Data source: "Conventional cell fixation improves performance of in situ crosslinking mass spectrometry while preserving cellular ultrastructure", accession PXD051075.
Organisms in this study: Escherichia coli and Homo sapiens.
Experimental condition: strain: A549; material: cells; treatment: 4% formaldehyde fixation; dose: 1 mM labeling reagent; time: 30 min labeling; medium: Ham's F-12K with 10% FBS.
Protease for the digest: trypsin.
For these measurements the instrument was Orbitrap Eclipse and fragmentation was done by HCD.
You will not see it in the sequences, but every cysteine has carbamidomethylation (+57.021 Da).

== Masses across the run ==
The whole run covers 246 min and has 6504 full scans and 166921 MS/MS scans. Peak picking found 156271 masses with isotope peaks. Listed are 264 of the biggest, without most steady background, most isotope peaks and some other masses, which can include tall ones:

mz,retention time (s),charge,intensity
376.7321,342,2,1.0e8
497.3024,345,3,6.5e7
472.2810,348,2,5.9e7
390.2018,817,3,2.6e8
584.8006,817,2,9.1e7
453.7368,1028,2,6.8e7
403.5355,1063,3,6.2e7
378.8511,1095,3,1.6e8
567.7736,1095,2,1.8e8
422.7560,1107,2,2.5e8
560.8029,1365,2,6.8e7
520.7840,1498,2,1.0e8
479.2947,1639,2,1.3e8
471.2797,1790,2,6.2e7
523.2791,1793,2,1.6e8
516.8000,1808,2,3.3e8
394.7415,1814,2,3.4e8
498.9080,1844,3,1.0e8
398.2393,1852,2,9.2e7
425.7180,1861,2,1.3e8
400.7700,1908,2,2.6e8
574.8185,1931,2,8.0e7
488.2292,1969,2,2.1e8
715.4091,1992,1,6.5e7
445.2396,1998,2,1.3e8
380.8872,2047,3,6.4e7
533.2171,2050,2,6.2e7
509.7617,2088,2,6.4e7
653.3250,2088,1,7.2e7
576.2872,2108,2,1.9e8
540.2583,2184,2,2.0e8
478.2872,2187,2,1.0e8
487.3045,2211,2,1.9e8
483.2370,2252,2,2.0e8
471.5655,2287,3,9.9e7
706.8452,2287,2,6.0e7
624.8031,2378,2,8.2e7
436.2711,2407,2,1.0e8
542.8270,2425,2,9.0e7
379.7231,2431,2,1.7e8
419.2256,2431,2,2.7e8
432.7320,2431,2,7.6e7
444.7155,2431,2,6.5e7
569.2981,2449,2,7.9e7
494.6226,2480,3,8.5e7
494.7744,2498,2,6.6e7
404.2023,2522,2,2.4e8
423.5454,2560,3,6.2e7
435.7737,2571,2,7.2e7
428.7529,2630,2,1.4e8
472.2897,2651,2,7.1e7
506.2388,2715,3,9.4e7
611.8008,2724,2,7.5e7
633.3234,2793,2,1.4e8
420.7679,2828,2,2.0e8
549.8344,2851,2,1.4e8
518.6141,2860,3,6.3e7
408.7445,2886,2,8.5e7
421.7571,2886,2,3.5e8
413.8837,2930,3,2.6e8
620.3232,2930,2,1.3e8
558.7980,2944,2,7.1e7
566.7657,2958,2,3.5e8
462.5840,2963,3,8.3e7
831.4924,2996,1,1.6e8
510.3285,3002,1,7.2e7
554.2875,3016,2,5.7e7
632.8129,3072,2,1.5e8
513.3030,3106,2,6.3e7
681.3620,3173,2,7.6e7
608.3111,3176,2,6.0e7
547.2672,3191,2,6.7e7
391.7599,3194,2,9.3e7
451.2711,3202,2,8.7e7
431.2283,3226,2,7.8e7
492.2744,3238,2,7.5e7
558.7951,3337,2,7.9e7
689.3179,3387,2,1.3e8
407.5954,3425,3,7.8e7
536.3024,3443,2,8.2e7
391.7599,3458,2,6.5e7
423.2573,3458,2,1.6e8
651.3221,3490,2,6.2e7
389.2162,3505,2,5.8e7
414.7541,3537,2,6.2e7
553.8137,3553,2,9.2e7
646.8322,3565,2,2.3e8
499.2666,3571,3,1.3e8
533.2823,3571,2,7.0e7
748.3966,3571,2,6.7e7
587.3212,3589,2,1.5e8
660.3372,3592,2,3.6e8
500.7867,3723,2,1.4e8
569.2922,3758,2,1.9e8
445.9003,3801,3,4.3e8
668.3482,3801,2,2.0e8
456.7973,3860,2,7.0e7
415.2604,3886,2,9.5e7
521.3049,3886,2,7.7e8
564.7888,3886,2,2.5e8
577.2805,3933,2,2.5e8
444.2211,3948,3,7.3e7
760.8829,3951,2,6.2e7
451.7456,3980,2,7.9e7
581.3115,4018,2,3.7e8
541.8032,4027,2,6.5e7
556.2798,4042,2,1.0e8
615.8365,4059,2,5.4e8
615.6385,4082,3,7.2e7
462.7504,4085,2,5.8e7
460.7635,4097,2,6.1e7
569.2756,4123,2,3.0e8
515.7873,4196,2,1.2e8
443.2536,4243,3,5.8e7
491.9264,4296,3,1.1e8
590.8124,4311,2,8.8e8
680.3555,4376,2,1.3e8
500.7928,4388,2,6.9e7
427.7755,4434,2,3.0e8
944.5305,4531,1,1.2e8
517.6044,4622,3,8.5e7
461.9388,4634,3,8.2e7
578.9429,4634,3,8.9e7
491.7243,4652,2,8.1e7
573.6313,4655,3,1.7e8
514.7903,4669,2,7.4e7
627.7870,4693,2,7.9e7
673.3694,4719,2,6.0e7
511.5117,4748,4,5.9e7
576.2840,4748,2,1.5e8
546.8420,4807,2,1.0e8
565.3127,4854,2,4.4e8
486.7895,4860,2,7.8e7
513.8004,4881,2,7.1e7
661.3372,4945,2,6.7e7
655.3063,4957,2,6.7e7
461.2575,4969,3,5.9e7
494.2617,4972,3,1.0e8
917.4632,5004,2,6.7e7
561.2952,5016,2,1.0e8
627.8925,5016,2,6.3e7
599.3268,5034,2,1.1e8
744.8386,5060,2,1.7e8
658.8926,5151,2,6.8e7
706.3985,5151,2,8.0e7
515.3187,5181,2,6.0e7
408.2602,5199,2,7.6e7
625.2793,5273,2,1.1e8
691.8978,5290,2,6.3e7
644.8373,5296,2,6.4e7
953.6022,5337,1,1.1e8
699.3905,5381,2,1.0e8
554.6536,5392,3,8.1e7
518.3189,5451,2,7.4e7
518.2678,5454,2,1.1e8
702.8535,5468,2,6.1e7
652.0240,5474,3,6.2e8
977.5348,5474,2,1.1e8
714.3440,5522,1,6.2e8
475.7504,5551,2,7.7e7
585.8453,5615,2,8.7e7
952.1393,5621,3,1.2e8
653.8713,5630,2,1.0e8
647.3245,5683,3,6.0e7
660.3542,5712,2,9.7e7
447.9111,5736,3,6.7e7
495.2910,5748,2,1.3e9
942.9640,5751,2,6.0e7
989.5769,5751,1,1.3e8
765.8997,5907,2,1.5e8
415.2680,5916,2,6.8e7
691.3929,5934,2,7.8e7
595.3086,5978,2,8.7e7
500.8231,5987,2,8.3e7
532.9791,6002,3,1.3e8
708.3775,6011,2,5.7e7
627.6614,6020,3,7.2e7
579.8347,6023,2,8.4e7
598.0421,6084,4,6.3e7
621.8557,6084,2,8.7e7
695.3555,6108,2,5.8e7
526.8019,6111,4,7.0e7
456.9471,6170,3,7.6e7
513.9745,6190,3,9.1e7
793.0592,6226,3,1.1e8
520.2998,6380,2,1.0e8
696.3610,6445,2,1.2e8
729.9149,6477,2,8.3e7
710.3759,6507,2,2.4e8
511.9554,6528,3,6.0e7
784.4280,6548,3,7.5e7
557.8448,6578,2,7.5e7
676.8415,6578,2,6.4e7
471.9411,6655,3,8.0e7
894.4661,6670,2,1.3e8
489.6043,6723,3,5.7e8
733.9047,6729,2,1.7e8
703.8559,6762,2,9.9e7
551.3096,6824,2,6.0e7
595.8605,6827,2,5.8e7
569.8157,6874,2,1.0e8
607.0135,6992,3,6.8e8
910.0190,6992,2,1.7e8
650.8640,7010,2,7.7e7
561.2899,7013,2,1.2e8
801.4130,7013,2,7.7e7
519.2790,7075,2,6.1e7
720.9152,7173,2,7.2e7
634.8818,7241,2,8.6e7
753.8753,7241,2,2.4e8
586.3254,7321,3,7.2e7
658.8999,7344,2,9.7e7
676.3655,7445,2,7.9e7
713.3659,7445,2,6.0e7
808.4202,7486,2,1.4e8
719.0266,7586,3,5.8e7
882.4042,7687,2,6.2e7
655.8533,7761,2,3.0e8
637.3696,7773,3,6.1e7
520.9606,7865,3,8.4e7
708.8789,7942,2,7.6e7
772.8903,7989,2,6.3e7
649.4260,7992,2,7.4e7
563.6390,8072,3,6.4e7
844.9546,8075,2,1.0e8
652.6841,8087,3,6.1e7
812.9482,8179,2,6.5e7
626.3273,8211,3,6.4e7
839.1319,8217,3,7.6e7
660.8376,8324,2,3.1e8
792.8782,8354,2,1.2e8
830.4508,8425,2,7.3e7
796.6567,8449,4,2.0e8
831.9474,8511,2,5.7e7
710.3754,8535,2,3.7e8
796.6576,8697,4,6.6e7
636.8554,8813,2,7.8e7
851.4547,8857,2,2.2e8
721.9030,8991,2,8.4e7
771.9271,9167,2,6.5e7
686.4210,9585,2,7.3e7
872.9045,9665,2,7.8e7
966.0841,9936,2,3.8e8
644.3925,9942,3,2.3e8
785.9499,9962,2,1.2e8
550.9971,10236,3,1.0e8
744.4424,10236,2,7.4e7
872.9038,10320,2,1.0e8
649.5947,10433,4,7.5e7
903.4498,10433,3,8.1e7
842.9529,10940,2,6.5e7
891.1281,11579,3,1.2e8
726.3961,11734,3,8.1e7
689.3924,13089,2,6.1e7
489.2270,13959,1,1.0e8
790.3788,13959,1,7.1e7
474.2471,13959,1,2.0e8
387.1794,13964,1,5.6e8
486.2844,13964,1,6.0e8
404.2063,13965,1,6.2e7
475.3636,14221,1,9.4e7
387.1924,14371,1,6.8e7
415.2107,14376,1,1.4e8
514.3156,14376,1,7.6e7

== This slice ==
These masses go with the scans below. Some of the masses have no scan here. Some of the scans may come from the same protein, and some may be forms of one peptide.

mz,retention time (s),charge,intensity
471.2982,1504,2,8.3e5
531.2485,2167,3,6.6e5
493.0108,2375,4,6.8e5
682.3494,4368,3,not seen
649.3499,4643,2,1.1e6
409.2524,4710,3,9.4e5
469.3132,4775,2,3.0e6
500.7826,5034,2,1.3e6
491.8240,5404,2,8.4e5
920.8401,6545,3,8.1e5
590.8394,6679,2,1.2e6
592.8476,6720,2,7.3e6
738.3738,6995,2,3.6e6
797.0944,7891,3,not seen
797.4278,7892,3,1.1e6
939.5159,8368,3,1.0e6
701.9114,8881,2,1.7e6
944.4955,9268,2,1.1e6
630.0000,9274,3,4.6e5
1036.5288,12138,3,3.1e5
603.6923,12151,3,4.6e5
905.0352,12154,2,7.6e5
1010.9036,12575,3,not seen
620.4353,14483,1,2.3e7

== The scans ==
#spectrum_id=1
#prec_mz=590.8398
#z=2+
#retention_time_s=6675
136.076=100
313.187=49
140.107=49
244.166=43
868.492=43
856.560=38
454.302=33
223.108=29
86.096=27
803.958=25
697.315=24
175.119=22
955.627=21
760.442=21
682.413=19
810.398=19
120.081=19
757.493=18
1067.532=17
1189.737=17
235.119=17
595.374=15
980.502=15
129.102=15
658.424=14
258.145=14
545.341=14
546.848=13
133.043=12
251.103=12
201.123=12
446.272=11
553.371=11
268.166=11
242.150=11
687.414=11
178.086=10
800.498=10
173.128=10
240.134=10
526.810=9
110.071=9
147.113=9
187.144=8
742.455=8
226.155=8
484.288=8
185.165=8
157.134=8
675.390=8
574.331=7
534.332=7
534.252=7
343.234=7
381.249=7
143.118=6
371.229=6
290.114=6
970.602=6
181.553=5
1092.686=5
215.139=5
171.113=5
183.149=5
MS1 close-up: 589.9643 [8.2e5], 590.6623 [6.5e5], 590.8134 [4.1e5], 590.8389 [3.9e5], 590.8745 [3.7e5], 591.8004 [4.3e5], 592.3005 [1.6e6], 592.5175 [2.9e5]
ID: AGK[+56.0262]WEVPLPK (highly likely, 90%)
Source protein: Ribosome biogenesis protein NSA2 homolog (NSA2, O95478)
Matched peaks: 313.187 (b3), 244.166 (y2), 868.492 (y7), 454.302 (y4), 86.096 (immonium L/I), 682.413 (y6), 129.102 (y1-H2O), 553.371 (y5), 526.810 (y8++), 147.113 (y1), 226.155 (y2-H2O)

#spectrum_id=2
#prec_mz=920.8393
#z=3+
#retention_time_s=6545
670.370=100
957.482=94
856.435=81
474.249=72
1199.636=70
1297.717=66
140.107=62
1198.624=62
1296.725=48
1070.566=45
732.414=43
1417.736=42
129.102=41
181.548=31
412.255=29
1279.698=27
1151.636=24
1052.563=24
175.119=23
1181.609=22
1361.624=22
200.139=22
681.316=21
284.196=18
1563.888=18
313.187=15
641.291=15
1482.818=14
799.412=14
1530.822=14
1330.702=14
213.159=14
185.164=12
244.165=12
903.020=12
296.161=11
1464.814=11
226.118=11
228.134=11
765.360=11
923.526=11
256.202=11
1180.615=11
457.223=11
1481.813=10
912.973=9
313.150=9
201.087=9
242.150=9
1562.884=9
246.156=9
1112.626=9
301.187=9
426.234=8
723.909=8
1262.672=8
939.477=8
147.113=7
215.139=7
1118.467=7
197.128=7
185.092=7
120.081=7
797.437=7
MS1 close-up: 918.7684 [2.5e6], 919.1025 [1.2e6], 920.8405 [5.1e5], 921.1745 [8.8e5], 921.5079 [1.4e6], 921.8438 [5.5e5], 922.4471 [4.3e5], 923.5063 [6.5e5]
ID: VLAKPQNTAEVQK[+56.0262]VQLTGEPVPMAR (highly likely, 90%)
Source protein: Poliovirus receptor (PVR, P15151)
Matched peaks: 670.370 (y6), 957.482 (y9), 856.435 (y8), 474.249 (y4), 1199.636 (y11 iso1), 1198.624 (y11), 1070.566 (y10), 732.414 (b13++), 412.255 (int(VQK[+56.0262])), 1279.698 (b12), 1151.636 (b11), 1052.563 (b10), 175.119 (y1), 200.139 (int(AK)), 284.196 (b3), 313.187 (int(QK[+56.0262])), 641.291 (int(PQNTAE)), 1482.818 (y13 iso1), 799.412 (y7), 213.159 (b2), 185.164 (a2), 226.118 (int(PQ)), 228.134 (int(VQ)), 923.526 (b9), 256.202 (a3), 1180.615 (y11-H2O), 457.223 (y4-NH3), 1481.813 (y13), 201.087 (int(AE)), 242.150 (int(QL)), 1562.884 (b14), 246.156 (y2), 1262.672 (b12-NH3), 939.477 (y9-H2O), 215.139 (int(LT)), 197.128 (int(PV))

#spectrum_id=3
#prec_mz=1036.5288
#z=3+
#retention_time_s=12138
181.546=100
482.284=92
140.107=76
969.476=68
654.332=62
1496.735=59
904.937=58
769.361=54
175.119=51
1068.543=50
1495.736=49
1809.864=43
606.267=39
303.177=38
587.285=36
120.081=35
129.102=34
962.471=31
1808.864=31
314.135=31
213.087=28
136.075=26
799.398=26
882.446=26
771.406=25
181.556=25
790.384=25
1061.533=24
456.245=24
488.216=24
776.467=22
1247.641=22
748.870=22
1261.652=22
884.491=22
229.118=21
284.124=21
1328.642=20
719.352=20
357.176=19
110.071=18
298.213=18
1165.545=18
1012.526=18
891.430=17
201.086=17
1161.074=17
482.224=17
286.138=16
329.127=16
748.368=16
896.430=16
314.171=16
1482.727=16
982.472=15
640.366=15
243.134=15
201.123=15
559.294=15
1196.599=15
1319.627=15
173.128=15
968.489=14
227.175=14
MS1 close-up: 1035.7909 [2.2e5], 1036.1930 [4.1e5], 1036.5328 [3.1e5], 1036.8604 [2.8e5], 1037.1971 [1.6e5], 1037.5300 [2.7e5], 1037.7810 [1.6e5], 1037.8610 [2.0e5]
ID: FDVNTSAVQVLIEHIGNLDRAYEFAER as its M+1 isotope (less likely, 25%) or GLPSTSSKEDVTPPLSPDDLKYIEEFNK as its M+1 isotope (less likely, 25%)
Matched peaks under the best match: 175.119 (y1), 120.081 (immonium F), 962.471 (b9), 136.075 (immonium Y), 1061.533 (b10), 110.071 (immonium H)

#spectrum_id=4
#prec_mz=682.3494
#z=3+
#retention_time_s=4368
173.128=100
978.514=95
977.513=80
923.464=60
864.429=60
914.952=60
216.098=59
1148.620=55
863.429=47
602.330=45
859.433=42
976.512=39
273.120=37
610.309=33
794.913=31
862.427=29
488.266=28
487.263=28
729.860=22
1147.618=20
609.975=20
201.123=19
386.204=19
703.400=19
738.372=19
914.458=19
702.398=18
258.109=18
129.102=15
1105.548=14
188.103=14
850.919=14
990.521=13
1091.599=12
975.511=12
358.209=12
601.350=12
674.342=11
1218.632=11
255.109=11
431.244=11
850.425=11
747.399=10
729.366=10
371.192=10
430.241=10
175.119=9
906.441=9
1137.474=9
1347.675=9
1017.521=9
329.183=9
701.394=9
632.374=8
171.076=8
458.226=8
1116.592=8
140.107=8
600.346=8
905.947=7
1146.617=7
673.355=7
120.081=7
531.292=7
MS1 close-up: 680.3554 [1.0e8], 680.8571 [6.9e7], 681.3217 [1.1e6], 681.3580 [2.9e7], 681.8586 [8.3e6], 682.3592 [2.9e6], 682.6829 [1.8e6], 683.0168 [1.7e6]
ID: unassigned

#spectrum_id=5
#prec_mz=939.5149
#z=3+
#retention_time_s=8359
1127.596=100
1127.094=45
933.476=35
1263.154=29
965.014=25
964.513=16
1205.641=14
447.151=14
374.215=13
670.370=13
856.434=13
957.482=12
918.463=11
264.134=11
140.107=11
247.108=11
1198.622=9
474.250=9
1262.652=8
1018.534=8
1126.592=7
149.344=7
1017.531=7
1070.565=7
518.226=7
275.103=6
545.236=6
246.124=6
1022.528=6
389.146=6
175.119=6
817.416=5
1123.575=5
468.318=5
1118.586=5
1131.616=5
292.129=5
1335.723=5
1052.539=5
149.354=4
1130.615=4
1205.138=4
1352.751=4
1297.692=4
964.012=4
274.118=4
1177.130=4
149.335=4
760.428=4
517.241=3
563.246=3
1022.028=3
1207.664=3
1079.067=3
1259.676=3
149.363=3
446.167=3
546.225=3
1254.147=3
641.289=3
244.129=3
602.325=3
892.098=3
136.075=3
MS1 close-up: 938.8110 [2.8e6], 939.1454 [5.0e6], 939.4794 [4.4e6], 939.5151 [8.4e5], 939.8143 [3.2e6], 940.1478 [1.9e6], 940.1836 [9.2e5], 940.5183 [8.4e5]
Against scan 2, this peptide measures about 56.03 Da heavier. Shared peaks include scan 2's y1, y4, y6, y8, y9, y10 and y11. Moved by the same mass, divided by the ion's charge: that scan's b11 to 1207.664, b12 to 1335.723, b13++ to 760.428.
ID: VLAK[+56.0262]PQNTAEVQK[+56.0262]VQLTGEPVPMAR (more likely than not, 70%)
Source protein: Poliovirus receptor (PVR, P15151), if the peptide is right
Matched peaks: 670.370 (y6), 856.434 (y8), 957.482 (y9), 1198.622 (y11), 474.250 (y4), 1126.592 (y20++), 1070.565 (y10), 175.119 (y1), 468.318 (b4), 1335.723 (b12), 1297.692 (y12), 760.428 (b13++), 1207.664 (b11)

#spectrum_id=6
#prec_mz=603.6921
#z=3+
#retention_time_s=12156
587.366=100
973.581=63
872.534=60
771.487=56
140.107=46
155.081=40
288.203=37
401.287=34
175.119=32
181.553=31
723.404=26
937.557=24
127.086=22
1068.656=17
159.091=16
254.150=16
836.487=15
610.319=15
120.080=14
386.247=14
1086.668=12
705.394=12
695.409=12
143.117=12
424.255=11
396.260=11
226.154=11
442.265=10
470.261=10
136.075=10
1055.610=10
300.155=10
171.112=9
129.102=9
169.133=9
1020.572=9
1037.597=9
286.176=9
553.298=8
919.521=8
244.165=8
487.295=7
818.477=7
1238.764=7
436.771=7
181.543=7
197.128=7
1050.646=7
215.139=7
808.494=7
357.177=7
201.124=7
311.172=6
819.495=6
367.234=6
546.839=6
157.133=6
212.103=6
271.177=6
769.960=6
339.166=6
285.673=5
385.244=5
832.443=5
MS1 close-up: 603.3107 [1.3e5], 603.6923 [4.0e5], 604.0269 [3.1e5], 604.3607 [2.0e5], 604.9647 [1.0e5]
ID: GPVGLEGLLTTK[+56.0262]WLLR (highly likely, 90%)
Source protein: Delta-1-pyrroline-5-carboxylate synthase (ALDH18A1, P54886)
Matched peaks: 587.366 (y4), 973.581 (y7), 872.534 (y6), 771.487 (y5), 155.081 (b2), 288.203 (y2), 401.287 (y3), 175.119 (y1), 723.404 (b8), 127.086 (a2), 1068.656 (y8-H2O), 159.091 (immonium W), 254.150 (b3), 836.487 (b9), 610.319 (b7), 386.247 (y5++), 1086.668 (y8), 705.394 (b8-H2O), 695.409 (a8), 143.117 (int(GL-CO)), 424.255 (b5), 396.260 (a5), 226.154 (a3), 300.155 (int(GLE)), 171.112 (int(GL)), 169.133 (int(PV-CO)), 1020.572 (b11-H2O), 286.176 (int(TK[+56.0262])), 553.298 (b6), 919.521 (b10-H2O), 487.295 (y7++), 818.477 (b9-H2O), 1238.764 (y10-H2O), 436.771 (y6++), 197.128 (int(PV)), 215.139 (int(LT)), 808.494 (a9), 357.177 (int(GLEG)), 311.172 (b4), 367.234 (int(PVGL)), 271.177 (y2-NH3), 285.673 (y4-NH3++), 385.244 (int(GLLT))

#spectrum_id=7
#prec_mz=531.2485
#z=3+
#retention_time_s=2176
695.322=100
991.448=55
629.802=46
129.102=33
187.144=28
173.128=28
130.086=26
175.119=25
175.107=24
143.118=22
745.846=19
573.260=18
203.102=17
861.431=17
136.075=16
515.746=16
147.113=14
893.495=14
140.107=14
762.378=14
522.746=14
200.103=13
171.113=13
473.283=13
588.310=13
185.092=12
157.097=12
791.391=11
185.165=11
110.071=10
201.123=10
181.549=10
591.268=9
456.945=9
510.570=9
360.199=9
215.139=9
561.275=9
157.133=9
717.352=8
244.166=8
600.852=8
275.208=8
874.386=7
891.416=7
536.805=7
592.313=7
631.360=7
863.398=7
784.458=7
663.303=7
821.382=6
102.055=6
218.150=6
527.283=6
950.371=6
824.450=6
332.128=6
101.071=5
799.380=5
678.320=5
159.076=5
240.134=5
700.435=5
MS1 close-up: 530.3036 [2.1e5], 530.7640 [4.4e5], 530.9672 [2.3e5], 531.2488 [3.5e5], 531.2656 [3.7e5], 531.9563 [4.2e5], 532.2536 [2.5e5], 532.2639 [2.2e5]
ID: TTMLDRGPEGQACR (almost certain, 99%)
Source protein: Unconventional myosin-XVIIIa (MYO18A, Q92614)
Matched peaks: 695.322 (y12++), 629.802 (y11++), 175.119 (y1), 175.107 (a2), 745.846 (y13++), 573.260 (y10++), 203.102 (b2), 515.746 (y9++), 185.092 (b2-H2O), 591.268 (y5), 874.386 (y8), 102.055 (immonium E), 101.071 (immonium Q)

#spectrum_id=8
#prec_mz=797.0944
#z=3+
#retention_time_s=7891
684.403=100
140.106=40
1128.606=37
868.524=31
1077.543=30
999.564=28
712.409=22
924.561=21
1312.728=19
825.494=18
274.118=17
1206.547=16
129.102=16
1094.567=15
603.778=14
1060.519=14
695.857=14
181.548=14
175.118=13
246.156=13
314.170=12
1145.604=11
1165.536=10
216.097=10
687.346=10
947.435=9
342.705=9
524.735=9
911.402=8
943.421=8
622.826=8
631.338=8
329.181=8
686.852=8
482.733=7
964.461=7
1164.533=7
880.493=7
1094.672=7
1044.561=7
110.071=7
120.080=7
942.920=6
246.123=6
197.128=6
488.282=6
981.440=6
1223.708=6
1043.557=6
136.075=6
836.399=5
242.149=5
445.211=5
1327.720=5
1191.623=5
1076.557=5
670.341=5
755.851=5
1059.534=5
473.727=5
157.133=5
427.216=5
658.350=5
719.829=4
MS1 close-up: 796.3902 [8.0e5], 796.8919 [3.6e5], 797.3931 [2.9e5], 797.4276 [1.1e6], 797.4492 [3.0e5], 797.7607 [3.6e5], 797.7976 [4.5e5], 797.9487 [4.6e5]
ID: QALHSGQNQLK[+56.0262]EMAIPVLEAR (highly likely, 90%)
Source protein: Delta-1-pyrroline-5-carboxylate synthase (ALDH18A1, P54886)
Matched peaks: 684.403 (y6), 1128.606 (y10), 868.524 (y8), 1077.543 (b10), 999.564 (y9), 1312.728 (y11), 1060.519 (b10-NH3), 695.857 (b12++), 175.118 (y1), 246.156 (y2), 314.170 (int(K[+56.0262]E)), 687.346 (b12-NH3++), 947.435 (b9-NH3), 342.705 (y6++), 622.826 (b11-NH3++), 631.338 (b11++), 686.852 (b12-H2O++), 482.733 (b9++), 964.461 (b9), 110.071 (immonium H), 197.128 (int(PV)), 488.282 (y4), 836.399 (b8), 242.149 (int(QL)), 445.211 (int(K[+56.0262]EM)), 1059.534 (b10-H2O), 473.727 (b9-H2O++)

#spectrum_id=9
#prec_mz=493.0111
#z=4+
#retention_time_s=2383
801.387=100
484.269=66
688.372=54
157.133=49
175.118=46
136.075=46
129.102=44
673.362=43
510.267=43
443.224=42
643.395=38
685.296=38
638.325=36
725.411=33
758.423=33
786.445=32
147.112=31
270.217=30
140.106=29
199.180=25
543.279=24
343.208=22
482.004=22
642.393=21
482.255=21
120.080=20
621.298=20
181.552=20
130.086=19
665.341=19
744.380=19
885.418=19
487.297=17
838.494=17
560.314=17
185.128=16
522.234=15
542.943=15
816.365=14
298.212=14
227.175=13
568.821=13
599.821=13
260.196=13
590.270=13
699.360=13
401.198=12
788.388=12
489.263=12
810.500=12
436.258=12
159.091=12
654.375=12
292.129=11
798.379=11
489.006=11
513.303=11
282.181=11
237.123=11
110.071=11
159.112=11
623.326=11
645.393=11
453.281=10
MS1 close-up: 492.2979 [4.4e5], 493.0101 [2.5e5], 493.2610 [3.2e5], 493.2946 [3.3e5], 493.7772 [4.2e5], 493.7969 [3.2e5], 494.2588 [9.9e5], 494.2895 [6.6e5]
ID: TRRPEMLLRPESCPAR (highly likely, 90%)
Source protein: Agrin (AGRN, O00468)
Matched peaks: 175.118 (y1), 543.279 (y9++), 343.208 (y3), 665.341 (y11++), 542.943 (b13+++), 816.365 (y7), 568.821 (b9-NH3++), 599.821 (y10++), 590.270 (y5), 623.326 (y15+++)

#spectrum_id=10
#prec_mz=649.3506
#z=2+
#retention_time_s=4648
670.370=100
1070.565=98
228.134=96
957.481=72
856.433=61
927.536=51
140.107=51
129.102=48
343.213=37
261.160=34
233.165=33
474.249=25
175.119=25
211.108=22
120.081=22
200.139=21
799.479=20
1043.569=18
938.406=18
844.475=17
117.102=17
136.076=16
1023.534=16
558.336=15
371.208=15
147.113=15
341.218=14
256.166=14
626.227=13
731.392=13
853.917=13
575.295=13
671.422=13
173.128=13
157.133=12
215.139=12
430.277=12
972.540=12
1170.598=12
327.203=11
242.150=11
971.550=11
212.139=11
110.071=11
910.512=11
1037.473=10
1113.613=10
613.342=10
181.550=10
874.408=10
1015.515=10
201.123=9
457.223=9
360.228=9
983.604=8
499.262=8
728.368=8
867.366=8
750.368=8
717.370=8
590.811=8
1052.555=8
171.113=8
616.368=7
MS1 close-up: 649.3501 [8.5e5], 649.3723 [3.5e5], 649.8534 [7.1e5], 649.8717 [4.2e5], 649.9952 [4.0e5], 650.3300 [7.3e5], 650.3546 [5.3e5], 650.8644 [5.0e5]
Against scan 2, the neutral mass is about 1462.81 Da lighter. Recurring here: that scan's y1, y4, y6, y8, y9 and y10.
ID: VQLTGEPVPMAR (almost certain, 99%)
Source protein: Poliovirus receptor (PVR, P15151)
Matched peaks: 670.370 (y6), 1070.565 (y10), 228.134 (b2), 957.481 (y9), 856.433 (y8), 474.249 (y4), 175.119 (y1), 211.108 (b2-NH3), 200.139 (a2), 341.218 (b3), 215.139 (int(LT)), 242.150 (int(QL)), 457.223 (y4-NH3), 590.811 (y11-H2O++)

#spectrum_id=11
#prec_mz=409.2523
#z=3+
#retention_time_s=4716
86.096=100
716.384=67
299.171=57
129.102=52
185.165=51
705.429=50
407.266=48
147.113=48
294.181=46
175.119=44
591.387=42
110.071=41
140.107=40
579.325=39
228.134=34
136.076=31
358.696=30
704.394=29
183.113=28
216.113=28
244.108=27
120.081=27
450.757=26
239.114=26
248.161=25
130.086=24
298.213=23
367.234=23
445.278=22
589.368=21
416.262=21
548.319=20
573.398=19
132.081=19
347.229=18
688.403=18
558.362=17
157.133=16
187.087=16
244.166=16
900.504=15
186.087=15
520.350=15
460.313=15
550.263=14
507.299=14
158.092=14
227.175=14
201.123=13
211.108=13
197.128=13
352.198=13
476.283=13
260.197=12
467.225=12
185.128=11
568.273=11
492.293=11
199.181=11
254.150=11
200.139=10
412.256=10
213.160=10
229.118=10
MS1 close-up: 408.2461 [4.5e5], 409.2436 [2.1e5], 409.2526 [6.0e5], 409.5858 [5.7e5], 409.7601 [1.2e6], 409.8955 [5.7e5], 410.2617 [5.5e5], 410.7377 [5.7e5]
ID: LVLK[+56.0262]HYLQR (highly likely, 90%)
Source protein: RUS family member 1 (RUSF1, Q96GQ5)
Matched peaks: 86.096 (immonium L/I), 716.384 (y5), 185.165 (a2), 175.119 (y1), 110.071 (immonium H), 579.325 (y4), 136.076 (immonium Y), 358.696 (y5++), 450.757 (y6++), 416.262 (y3), 548.319 (y8-NH3++), 900.504 (y6), 507.299 (y7++), 158.092 (y1-NH3), 213.160 (b2)

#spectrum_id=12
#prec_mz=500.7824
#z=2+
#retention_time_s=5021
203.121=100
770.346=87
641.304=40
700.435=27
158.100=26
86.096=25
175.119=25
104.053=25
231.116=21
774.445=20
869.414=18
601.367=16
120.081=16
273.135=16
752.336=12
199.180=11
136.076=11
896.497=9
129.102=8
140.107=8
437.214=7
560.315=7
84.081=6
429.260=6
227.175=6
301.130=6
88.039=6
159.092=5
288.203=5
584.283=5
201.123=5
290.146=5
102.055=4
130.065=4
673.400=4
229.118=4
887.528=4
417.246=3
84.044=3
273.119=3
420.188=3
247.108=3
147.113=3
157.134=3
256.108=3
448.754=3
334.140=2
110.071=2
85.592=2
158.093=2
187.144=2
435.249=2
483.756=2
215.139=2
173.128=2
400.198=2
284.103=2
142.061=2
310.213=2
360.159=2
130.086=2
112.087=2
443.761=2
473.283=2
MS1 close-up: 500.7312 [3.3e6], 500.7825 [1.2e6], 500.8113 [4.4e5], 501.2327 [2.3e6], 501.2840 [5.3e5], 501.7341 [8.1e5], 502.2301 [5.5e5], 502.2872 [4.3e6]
ID: NWVK[+56.0262]ELR (highly likely, 90%)
Source protein: Ras-related protein Rab-21 (RAB21, Q9UL25) (or a close relative)
Matched peaks: 700.435 (y5), 86.096 (immonium L/I), 175.119 (y1), 601.367 (y4), 273.135 (a2), 301.130 (b2), 159.092 (immonium W), 288.203 (y2), 102.055 (immonium E), 417.246 (y3), 84.044 (immonium E-H2O), 158.093 (y1-NH3), 435.249 (y6-NH3++), 400.198 (b3), 284.103 (b2-NH3), 112.087 (immonium R-NH3), 443.761 (y6++)

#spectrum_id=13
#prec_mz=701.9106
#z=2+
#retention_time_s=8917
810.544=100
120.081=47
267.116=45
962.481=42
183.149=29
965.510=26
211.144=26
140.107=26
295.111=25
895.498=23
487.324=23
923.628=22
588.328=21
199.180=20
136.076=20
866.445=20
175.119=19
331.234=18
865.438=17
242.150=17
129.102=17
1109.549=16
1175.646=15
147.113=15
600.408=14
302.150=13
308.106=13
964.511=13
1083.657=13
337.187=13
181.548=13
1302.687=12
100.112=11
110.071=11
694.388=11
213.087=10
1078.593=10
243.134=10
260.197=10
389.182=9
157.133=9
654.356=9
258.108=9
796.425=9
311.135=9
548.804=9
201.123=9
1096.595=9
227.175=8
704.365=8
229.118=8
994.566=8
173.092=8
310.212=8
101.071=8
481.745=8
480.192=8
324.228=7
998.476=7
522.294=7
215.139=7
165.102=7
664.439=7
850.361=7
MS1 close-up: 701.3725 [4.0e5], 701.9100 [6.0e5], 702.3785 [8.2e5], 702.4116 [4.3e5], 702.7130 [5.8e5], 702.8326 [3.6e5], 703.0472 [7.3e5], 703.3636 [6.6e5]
ID: ATFCLPILGVK[+56.0262]K (highly likely, 90%)
Source protein: Ribosome biogenesis protein NSA2 homolog (NSA2, O95478)
Matched peaks: 810.544 (y7), 120.081 (immonium F), 487.324 (y4), 923.628 (y8), 331.234 (y2), 129.102 (y1-H2O), 147.113 (y1), 600.408 (y5), 302.150 (b3-H2O), 1083.657 (y9), 173.092 (b2), 480.192 (b4), 324.228 (int(LPI)), 664.439 (int(PILGVK[+56.0262]))

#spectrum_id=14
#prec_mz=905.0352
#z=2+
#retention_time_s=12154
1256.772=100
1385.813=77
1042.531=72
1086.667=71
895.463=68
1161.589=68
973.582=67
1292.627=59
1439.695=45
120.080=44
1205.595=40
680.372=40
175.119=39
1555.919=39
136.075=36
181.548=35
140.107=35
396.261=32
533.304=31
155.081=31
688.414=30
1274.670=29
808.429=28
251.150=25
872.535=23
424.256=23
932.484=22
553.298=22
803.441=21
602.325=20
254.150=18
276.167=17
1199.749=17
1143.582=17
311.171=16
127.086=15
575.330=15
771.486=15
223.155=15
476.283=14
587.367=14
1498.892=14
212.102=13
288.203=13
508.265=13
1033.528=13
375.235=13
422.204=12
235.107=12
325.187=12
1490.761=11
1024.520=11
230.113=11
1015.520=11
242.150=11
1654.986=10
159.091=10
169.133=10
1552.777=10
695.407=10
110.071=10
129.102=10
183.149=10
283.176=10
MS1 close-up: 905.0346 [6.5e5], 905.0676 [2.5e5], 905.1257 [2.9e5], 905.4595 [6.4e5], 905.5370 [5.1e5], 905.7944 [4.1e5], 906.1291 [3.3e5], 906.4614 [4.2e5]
Same neutral mass as scan 6, in a different charge state and at about the same time. The peaks in common include scan 6's b6, y1, y2, y4, y5, y6, y7 and y8.
ID: GPVGLEGLLTTK[+56.0262]WLLR (highly likely, 90%)
Source protein: Delta-1-pyrroline-5-carboxylate synthase (ALDH18A1, P54886)
Matched peaks: 1256.772 (y10), 1385.813 (y11), 1086.667 (y8), 973.582 (y7), 175.119 (y1), 1555.919 (y13), 396.261 (a5), 155.081 (b2), 872.535 (y6), 424.256 (b5), 553.298 (b6), 254.150 (b3), 1199.749 (y9), 311.171 (b4), 127.086 (a2), 771.486 (y5), 587.367 (y4), 1498.892 (y12), 288.203 (y2), 1654.986 (y14), 159.091 (immonium W), 283.176 (a4)

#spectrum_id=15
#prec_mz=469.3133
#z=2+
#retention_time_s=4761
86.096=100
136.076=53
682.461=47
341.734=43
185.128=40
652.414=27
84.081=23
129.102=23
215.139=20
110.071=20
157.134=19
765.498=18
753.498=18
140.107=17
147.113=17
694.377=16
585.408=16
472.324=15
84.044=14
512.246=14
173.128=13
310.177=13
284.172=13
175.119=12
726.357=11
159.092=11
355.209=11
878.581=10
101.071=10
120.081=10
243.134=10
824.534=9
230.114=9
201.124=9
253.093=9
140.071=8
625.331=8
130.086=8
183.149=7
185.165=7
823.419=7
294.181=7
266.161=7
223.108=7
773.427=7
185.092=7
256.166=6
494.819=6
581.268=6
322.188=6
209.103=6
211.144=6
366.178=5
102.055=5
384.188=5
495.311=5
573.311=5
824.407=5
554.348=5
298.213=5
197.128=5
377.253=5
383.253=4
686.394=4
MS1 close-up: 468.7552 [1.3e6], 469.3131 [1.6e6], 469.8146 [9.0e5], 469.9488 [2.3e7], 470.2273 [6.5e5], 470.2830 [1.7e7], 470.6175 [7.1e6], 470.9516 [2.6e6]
ID: LAAPLLK[+56.0262]R (highly likely, 90%)
Source protein: Delta-1-pyrroline-5-carboxylate synthase (ALDH18A1, P54886)
Matched peaks: 86.096 (immonium L/I), 682.461 (y5), 341.734 (y5++), 185.128 (b2), 157.134 (a2), 753.498 (y6), 585.408 (y4), 472.324 (y3), 175.119 (y1), 824.534 (y7), 256.166 (b3), 377.253 (y6++)

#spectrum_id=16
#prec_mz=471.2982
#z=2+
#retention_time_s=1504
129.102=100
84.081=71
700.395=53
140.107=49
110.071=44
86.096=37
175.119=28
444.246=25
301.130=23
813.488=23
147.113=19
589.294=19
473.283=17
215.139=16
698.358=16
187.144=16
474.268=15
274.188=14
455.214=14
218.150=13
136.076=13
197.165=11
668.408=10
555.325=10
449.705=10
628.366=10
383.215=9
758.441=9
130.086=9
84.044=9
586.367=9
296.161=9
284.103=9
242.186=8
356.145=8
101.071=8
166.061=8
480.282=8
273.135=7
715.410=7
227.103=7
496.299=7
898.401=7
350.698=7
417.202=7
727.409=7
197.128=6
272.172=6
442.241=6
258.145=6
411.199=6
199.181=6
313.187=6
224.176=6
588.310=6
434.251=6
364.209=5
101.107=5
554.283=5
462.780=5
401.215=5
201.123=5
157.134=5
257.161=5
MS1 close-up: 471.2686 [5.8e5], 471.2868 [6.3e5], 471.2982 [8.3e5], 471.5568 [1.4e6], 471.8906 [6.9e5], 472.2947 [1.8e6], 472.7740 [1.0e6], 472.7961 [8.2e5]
ID: KLNIGGK[+56.0262]R (about even, 40%)
Source protein: Ras-related protein Rab-21 (RAB21, Q9UL25), if the peptide is right
Matched peaks: 84.081 (immonium K-NH3), 86.096 (immonium L/I), 175.119 (y1), 813.488 (y7), 473.283 (y4), 586.367 (y5), 242.186 (b2), 224.176 (b2-H2O), 101.107 (a1), 462.780 (precursor-NH3++)

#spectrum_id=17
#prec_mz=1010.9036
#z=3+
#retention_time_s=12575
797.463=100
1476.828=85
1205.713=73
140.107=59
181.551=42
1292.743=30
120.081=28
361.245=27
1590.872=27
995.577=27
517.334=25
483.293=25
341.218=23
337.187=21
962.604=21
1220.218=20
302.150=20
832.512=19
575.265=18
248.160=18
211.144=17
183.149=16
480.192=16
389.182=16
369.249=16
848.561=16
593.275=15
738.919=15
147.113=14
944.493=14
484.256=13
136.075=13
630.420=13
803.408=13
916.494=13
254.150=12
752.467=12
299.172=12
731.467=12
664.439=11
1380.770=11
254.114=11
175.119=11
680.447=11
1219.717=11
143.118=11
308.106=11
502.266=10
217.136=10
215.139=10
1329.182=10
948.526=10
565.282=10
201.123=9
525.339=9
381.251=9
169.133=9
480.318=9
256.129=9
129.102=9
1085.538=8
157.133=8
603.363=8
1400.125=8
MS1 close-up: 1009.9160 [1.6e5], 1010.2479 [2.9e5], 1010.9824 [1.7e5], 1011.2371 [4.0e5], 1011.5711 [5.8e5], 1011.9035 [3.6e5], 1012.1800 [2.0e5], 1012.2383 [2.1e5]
ID: ATFCLPILGVK[+56.0262]K[+56.0262]NPSSPLYTTLGVITK (highly likely, 90%)
Source protein: Ribosome biogenesis protein NSA2 homolog (NSA2, O95478)
Matched peaks: 1476.828 (y14), 1205.713 (y11), 1292.743 (y12), 120.081 (immonium F), 361.245 (y3), 1590.872 (y15), 995.577 (y9), 517.334 (y5), 483.293 (int(K[+56.0262]K[+56.0262]N)), 341.218 (int(GVK[+56.0262])), 1220.218 (y22++ iso1), 302.150 (b3-H2O), 832.512 (y8), 575.265 (b5-H2O), 248.160 (y2), 211.144 (int(LP)), 183.149 (int(LP-CO)), 480.192 (b4), 369.249 (int(K[+56.0262]K[+56.0262])), 593.275 (b5), 738.919 (y14++), 147.113 (y1), 484.256 (int(CLPI)), 136.075 (immonium Y), 630.420 (y6), 803.408 (b7), 916.494 (b8), 299.172 (int(K[+56.0262]N)), 731.467 (y7), 664.439 (int(PILGVK[+56.0262])), 1219.717 (y22++), 308.106 (int(FC)), 215.139 (int(TL)), 565.282 (a5), 525.339 (int(GVK[+56.0262]K[+56.0262])), 381.251 (int(PILG)), 480.318 (int(PILGV)), 129.102 (y1-H2O), 603.363 (y11++)

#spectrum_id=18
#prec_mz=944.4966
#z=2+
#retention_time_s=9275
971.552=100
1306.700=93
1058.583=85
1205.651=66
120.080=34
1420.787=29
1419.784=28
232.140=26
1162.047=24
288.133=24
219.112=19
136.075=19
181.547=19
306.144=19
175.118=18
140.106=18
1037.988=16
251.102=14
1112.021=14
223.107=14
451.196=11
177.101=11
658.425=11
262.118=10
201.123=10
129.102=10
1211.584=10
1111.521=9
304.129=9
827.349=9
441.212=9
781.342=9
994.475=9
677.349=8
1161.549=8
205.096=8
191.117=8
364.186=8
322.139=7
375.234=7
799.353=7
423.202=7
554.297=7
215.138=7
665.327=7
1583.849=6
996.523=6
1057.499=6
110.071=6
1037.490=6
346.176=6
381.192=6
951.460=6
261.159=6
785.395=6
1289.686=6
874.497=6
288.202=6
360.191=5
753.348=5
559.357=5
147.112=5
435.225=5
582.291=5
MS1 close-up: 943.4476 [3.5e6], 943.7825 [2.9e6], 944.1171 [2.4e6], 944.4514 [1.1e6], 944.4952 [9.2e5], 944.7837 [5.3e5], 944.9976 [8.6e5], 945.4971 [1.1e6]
ID: FASYLTFSPSEVK[+56.0262]SLR (highly likely, 90%)
Source protein: Delta-1-pyrroline-5-carboxylate synthase (ALDH18A1, P54886)
Matched peaks: 971.552 (y8), 1306.700 (y11), 1058.583 (y9), 1205.651 (y10), 120.080 (immonium F), 1420.787 (y12 iso1), 1419.784 (y12), 288.133 (b3-H2O), 219.112 (b2), 136.075 (immonium Y), 306.144 (b3), 175.118 (y1), 251.102 (int(SY)), 223.107 (int(SY-CO)), 451.196 (b4-H2O), 658.425 (y5), 201.123 (int(SL)), 304.129 (int(ASY-H2O)), 191.117 (a2), 364.186 (int(SYL)), 322.139 (int(ASY)), 375.234 (y3), 554.297 (a5), 215.138 (int(LT)), 665.327 (b6-H2O), 346.176 (int(SYL-H2O)), 874.497 (y7), 288.202 (y2), 559.357 (y4), 435.225 (int(ASYL)), 582.291 (b5)

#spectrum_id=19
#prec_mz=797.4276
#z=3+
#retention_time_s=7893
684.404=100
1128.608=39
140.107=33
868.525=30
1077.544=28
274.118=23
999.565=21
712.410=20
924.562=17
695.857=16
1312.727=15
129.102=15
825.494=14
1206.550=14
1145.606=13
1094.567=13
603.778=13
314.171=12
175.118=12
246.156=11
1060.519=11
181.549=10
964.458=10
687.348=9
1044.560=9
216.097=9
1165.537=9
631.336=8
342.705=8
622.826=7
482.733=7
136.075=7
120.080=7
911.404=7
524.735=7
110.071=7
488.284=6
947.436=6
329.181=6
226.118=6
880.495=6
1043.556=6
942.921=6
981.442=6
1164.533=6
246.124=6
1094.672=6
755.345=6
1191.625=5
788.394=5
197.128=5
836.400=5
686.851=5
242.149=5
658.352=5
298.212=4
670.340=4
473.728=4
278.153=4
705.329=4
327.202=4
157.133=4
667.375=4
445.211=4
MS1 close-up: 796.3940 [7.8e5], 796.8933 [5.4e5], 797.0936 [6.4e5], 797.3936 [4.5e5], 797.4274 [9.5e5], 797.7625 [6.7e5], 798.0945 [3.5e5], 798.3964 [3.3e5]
ID: QALHSGQNQLK[+56.0262]EMAIPVLEAR as its M+1 isotope (highly likely, 90%)
Source protein: Delta-1-pyrroline-5-carboxylate synthase (ALDH18A1, P54886)
Matched peaks: 684.404 (y6), 1128.608 (y10), 868.525 (y8), 1077.544 (b10), 999.565 (y9), 695.857 (b12++), 1312.727 (y11), 314.171 (int(K[+56.0262]E)), 175.118 (y1), 246.156 (y2), 1060.519 (b10-NH3), 964.458 (b9), 687.348 (b12-NH3++), 631.336 (b11++), 342.705 (y6++), 622.826 (b11-NH3++), 482.733 (b9++), 110.071 (immonium H), 488.284 (y4), 947.436 (b9-NH3), 197.128 (int(PV)), 836.400 (b8), 686.851 (b12-H2O++), 242.149 (int(QL)), 298.212 (int(LK[+56.0262])), 473.728 (b9-H2O++), 705.329 (b7-NH3), 667.375 (y6-NH3), 445.211 (int(K[+56.0262]EM))

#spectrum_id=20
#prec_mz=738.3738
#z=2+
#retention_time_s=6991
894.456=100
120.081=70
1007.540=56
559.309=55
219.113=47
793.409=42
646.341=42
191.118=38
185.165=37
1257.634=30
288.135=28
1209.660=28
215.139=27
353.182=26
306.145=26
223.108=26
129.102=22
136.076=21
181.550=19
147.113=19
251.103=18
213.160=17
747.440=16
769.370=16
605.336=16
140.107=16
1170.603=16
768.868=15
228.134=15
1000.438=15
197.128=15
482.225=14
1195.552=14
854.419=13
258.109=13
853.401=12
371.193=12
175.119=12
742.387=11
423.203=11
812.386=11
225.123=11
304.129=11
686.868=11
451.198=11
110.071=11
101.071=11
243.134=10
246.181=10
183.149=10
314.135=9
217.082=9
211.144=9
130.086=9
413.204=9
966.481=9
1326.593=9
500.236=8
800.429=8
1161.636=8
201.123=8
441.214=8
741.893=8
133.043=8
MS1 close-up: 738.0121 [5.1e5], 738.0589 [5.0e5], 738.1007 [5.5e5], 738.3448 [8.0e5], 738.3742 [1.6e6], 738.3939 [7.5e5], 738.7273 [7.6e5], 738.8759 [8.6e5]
Compared with scan 18, this peptide measures about 412.25 Da lighter. Recurring here: that scan's b2 and b3. Shifted by that mass: scan 18's y4 to 147.113 (y1 here), y5 to 246.181 (y2 here), y8 to 559.309 (y5 here), y9 to 646.341 (y6 here), y10 to 793.409 (y7 here).
ID: FASYLTFSPSEVK (almost certain, 99%)
Source protein: Delta-1-pyrroline-5-carboxylate synthase (ALDH18A1, P54886)
Matched peaks: 894.456 (y8), 120.081 (immonium F), 1007.540 (y9), 559.309 (y5), 219.113 (b2), 793.409 (y7), 646.341 (y6), 191.118 (a2), 1257.634 (y11), 288.135 (b3-H2O), 215.139 (int(LT)), 306.145 (b3), 223.108 (int(SY-CO)), 129.102 (y1-H2O), 136.076 (immonium Y), 147.113 (y1), 251.103 (int(SY)), 1170.603 (y10), 197.128 (int(LT-H2O)), 451.198 (b4-H2O), 246.181 (y2), 314.135 (int(PSE)), 217.082 (int(SE)), 130.086 (y1-NH3), 413.204 (int(PSEV))
Likely also present: ELQELVQYPVEHPDKFLK (3+, m/z 738.06): 243.134 (b2), 371.193 (b3), 500.236 (b4), 747.440 (y6), 1209.660 (y10)

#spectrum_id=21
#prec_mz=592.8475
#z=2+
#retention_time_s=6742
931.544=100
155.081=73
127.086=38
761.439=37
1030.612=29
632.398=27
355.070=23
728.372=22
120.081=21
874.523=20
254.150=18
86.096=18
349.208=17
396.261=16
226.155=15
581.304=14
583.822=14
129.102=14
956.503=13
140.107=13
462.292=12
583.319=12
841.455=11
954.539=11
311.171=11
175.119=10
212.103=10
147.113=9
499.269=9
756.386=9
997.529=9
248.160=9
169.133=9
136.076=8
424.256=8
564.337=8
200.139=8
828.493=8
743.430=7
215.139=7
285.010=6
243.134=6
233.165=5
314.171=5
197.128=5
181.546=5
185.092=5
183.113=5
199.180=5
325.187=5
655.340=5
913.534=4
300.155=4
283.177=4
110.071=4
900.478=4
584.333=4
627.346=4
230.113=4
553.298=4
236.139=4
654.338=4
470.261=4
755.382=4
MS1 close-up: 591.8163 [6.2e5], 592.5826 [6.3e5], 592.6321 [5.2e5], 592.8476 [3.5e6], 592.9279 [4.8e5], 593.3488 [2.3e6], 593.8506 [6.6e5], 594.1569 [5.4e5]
Relative to scan 6, the neutral mass is about 624.37 Da lighter. The peaks in common include scan 6's b2, b3, b4, b5 and b6. Moved by the same mass: scan 6's y5 to 147.113 (y1 here), y6 to 248.160 (y2 here), y7 to 349.208 (y3 here), y8 to 462.292 (y4 here).
ID: GPVGLEGLLTTK (almost certain, 99%)
Source protein: Delta-1-pyrroline-5-carboxylate synthase (ALDH18A1, P54886)
Matched peaks: 931.544 (y9), 155.081 (b2), 127.086 (a2), 761.439 (y7), 1030.612 (y10), 632.398 (y6), 874.523 (y8), 254.150 (b3), 86.096 (immonium L/I), 349.208 (y3), 396.261 (a5), 226.155 (a3), 129.102 (y1-H2O), 462.292 (y4), 311.171 (b4), 147.113 (y1), 248.160 (y2), 169.133 (int(PV-CO)), 424.256 (b5), 564.337 (y11++), 743.430 (y7-H2O), 215.139 (int(LT)), 243.134 (int(LE)), 197.128 (int(PV)), 913.534 (y9-H2O), 300.155 (int(GLE)), 283.177 (a4), 584.333 (precursor-NH3++), 553.298 (b6), 236.139 (b3-H2O)

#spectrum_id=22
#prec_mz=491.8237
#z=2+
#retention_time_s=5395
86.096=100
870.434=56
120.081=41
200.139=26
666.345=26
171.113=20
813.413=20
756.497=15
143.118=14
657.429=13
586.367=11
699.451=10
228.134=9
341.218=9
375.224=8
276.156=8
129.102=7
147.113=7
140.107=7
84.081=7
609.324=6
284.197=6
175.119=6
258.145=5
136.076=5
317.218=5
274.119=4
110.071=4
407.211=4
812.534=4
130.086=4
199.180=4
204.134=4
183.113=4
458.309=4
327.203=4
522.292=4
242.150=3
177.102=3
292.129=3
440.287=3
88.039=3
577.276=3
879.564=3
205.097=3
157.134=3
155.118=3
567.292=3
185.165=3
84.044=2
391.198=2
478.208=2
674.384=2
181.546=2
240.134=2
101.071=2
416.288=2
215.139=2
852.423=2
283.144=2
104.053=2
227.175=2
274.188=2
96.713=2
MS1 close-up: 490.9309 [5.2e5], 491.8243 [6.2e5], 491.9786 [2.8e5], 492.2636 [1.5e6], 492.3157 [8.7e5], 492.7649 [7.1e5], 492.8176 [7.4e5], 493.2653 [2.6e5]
ID: GLLLQK[+56.0262]VR (more likely than not, 75%)
Source protein: Agrin (AGRN, O00468), if the peptide is right
Matched peaks: 86.096 (immonium L/I), 171.113 (b2), 143.118 (a2), 586.367 (y4), 699.451 (y5), 284.197 (b3), 175.119 (y1), 812.534 (y6), 458.309 (y3), 84.044 (immonium Q-NH3), 101.071 (immonium Q), 274.188 (y2)

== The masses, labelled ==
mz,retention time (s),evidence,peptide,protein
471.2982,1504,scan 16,KLNIGGK[+56.0262]R (only a guess),"RAB21, if the peptide is right"
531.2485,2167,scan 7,TTMLDRGPEGQACR,MYO18A
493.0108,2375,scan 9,TRRPEMLLRPESCPAR,AGRN
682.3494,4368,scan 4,unknown,-
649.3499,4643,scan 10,VQLTGEPVPMAR,PVR
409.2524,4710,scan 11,LVLK[+56.0262]HYLQR,RUSF1
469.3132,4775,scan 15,LAAPLLK[+56.0262]R,ALDH18A1
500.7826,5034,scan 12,NWVK[+56.0262]ELR,RAB21 (or a close relative)
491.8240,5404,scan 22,GLLLQK[+56.0262]VR (uncertain),"AGRN, if the peptide is right"
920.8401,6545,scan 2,VLAKPQNTAEVQK[+56.0262]VQLTGEPVPMAR,PVR
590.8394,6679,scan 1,AGK[+56.0262]WEVPLPK,NSA2
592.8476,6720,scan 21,GPVGLEGLLTTK,ALDH18A1
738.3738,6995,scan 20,FASYLTFSPSEVK,ALDH18A1
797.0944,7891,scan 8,QALHSGQNQLK[+56.0262]EMAIPVLEAR,ALDH18A1
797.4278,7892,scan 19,QALHSGQNQLK[+56.0262]EMAIPVLEAR as its M+1 isotope,ALDH18A1
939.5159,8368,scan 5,VLAK[+56.0262]PQNTAEVQK[+56.0262]VQLTGEPVPMAR (uncertain),"PVR, if the peptide is right"
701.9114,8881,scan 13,ATFCLPILGVK[+56.0262]K,NSA2
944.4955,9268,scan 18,FASYLTFSPSEVK[+56.0262]SLR,ALDH18A1
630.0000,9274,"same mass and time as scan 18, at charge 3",FASYLTFSPSEVK[+56.0262]SLR,ALDH18A1
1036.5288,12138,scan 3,FDVNTSAVQVLIEHIGNLDRAYEFAER as its M+1 isotope (only a guess),-
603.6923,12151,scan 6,GPVGLEGLLTTK[+56.0262]WLLR,ALDH18A1
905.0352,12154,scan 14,GPVGLEGLLTTK[+56.0262]WLLR,ALDH18A1
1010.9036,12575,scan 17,ATFCLPILGVK[+56.0262]K[+56.0262]NPSSPLYTTLGVITK,NSA2
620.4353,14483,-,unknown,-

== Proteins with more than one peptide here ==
- Scans 1, 13 and 17: 3 peptides of Ribosome biogenesis protein NSA2 homolog (NSA2, O95478). These scans cover residues 114-123 and 190-216 of its 260 residues.
- Scans 2 and 10: 2 peptides of Poliovirus receptor (PVR, P15151). These scans cover residues 141-165 of its 417 residues. Scan 5 may belong here too.
- Scans 6, 8, 14, 15, 18, 19, 20 and 21: 6 peptides of Delta-1-pyrroline-5-carboxylate synthase (ALDH18A1, P54886). These scans cover residues 139-159, 418-425, 650-665 and 750-765 of its 795 residues.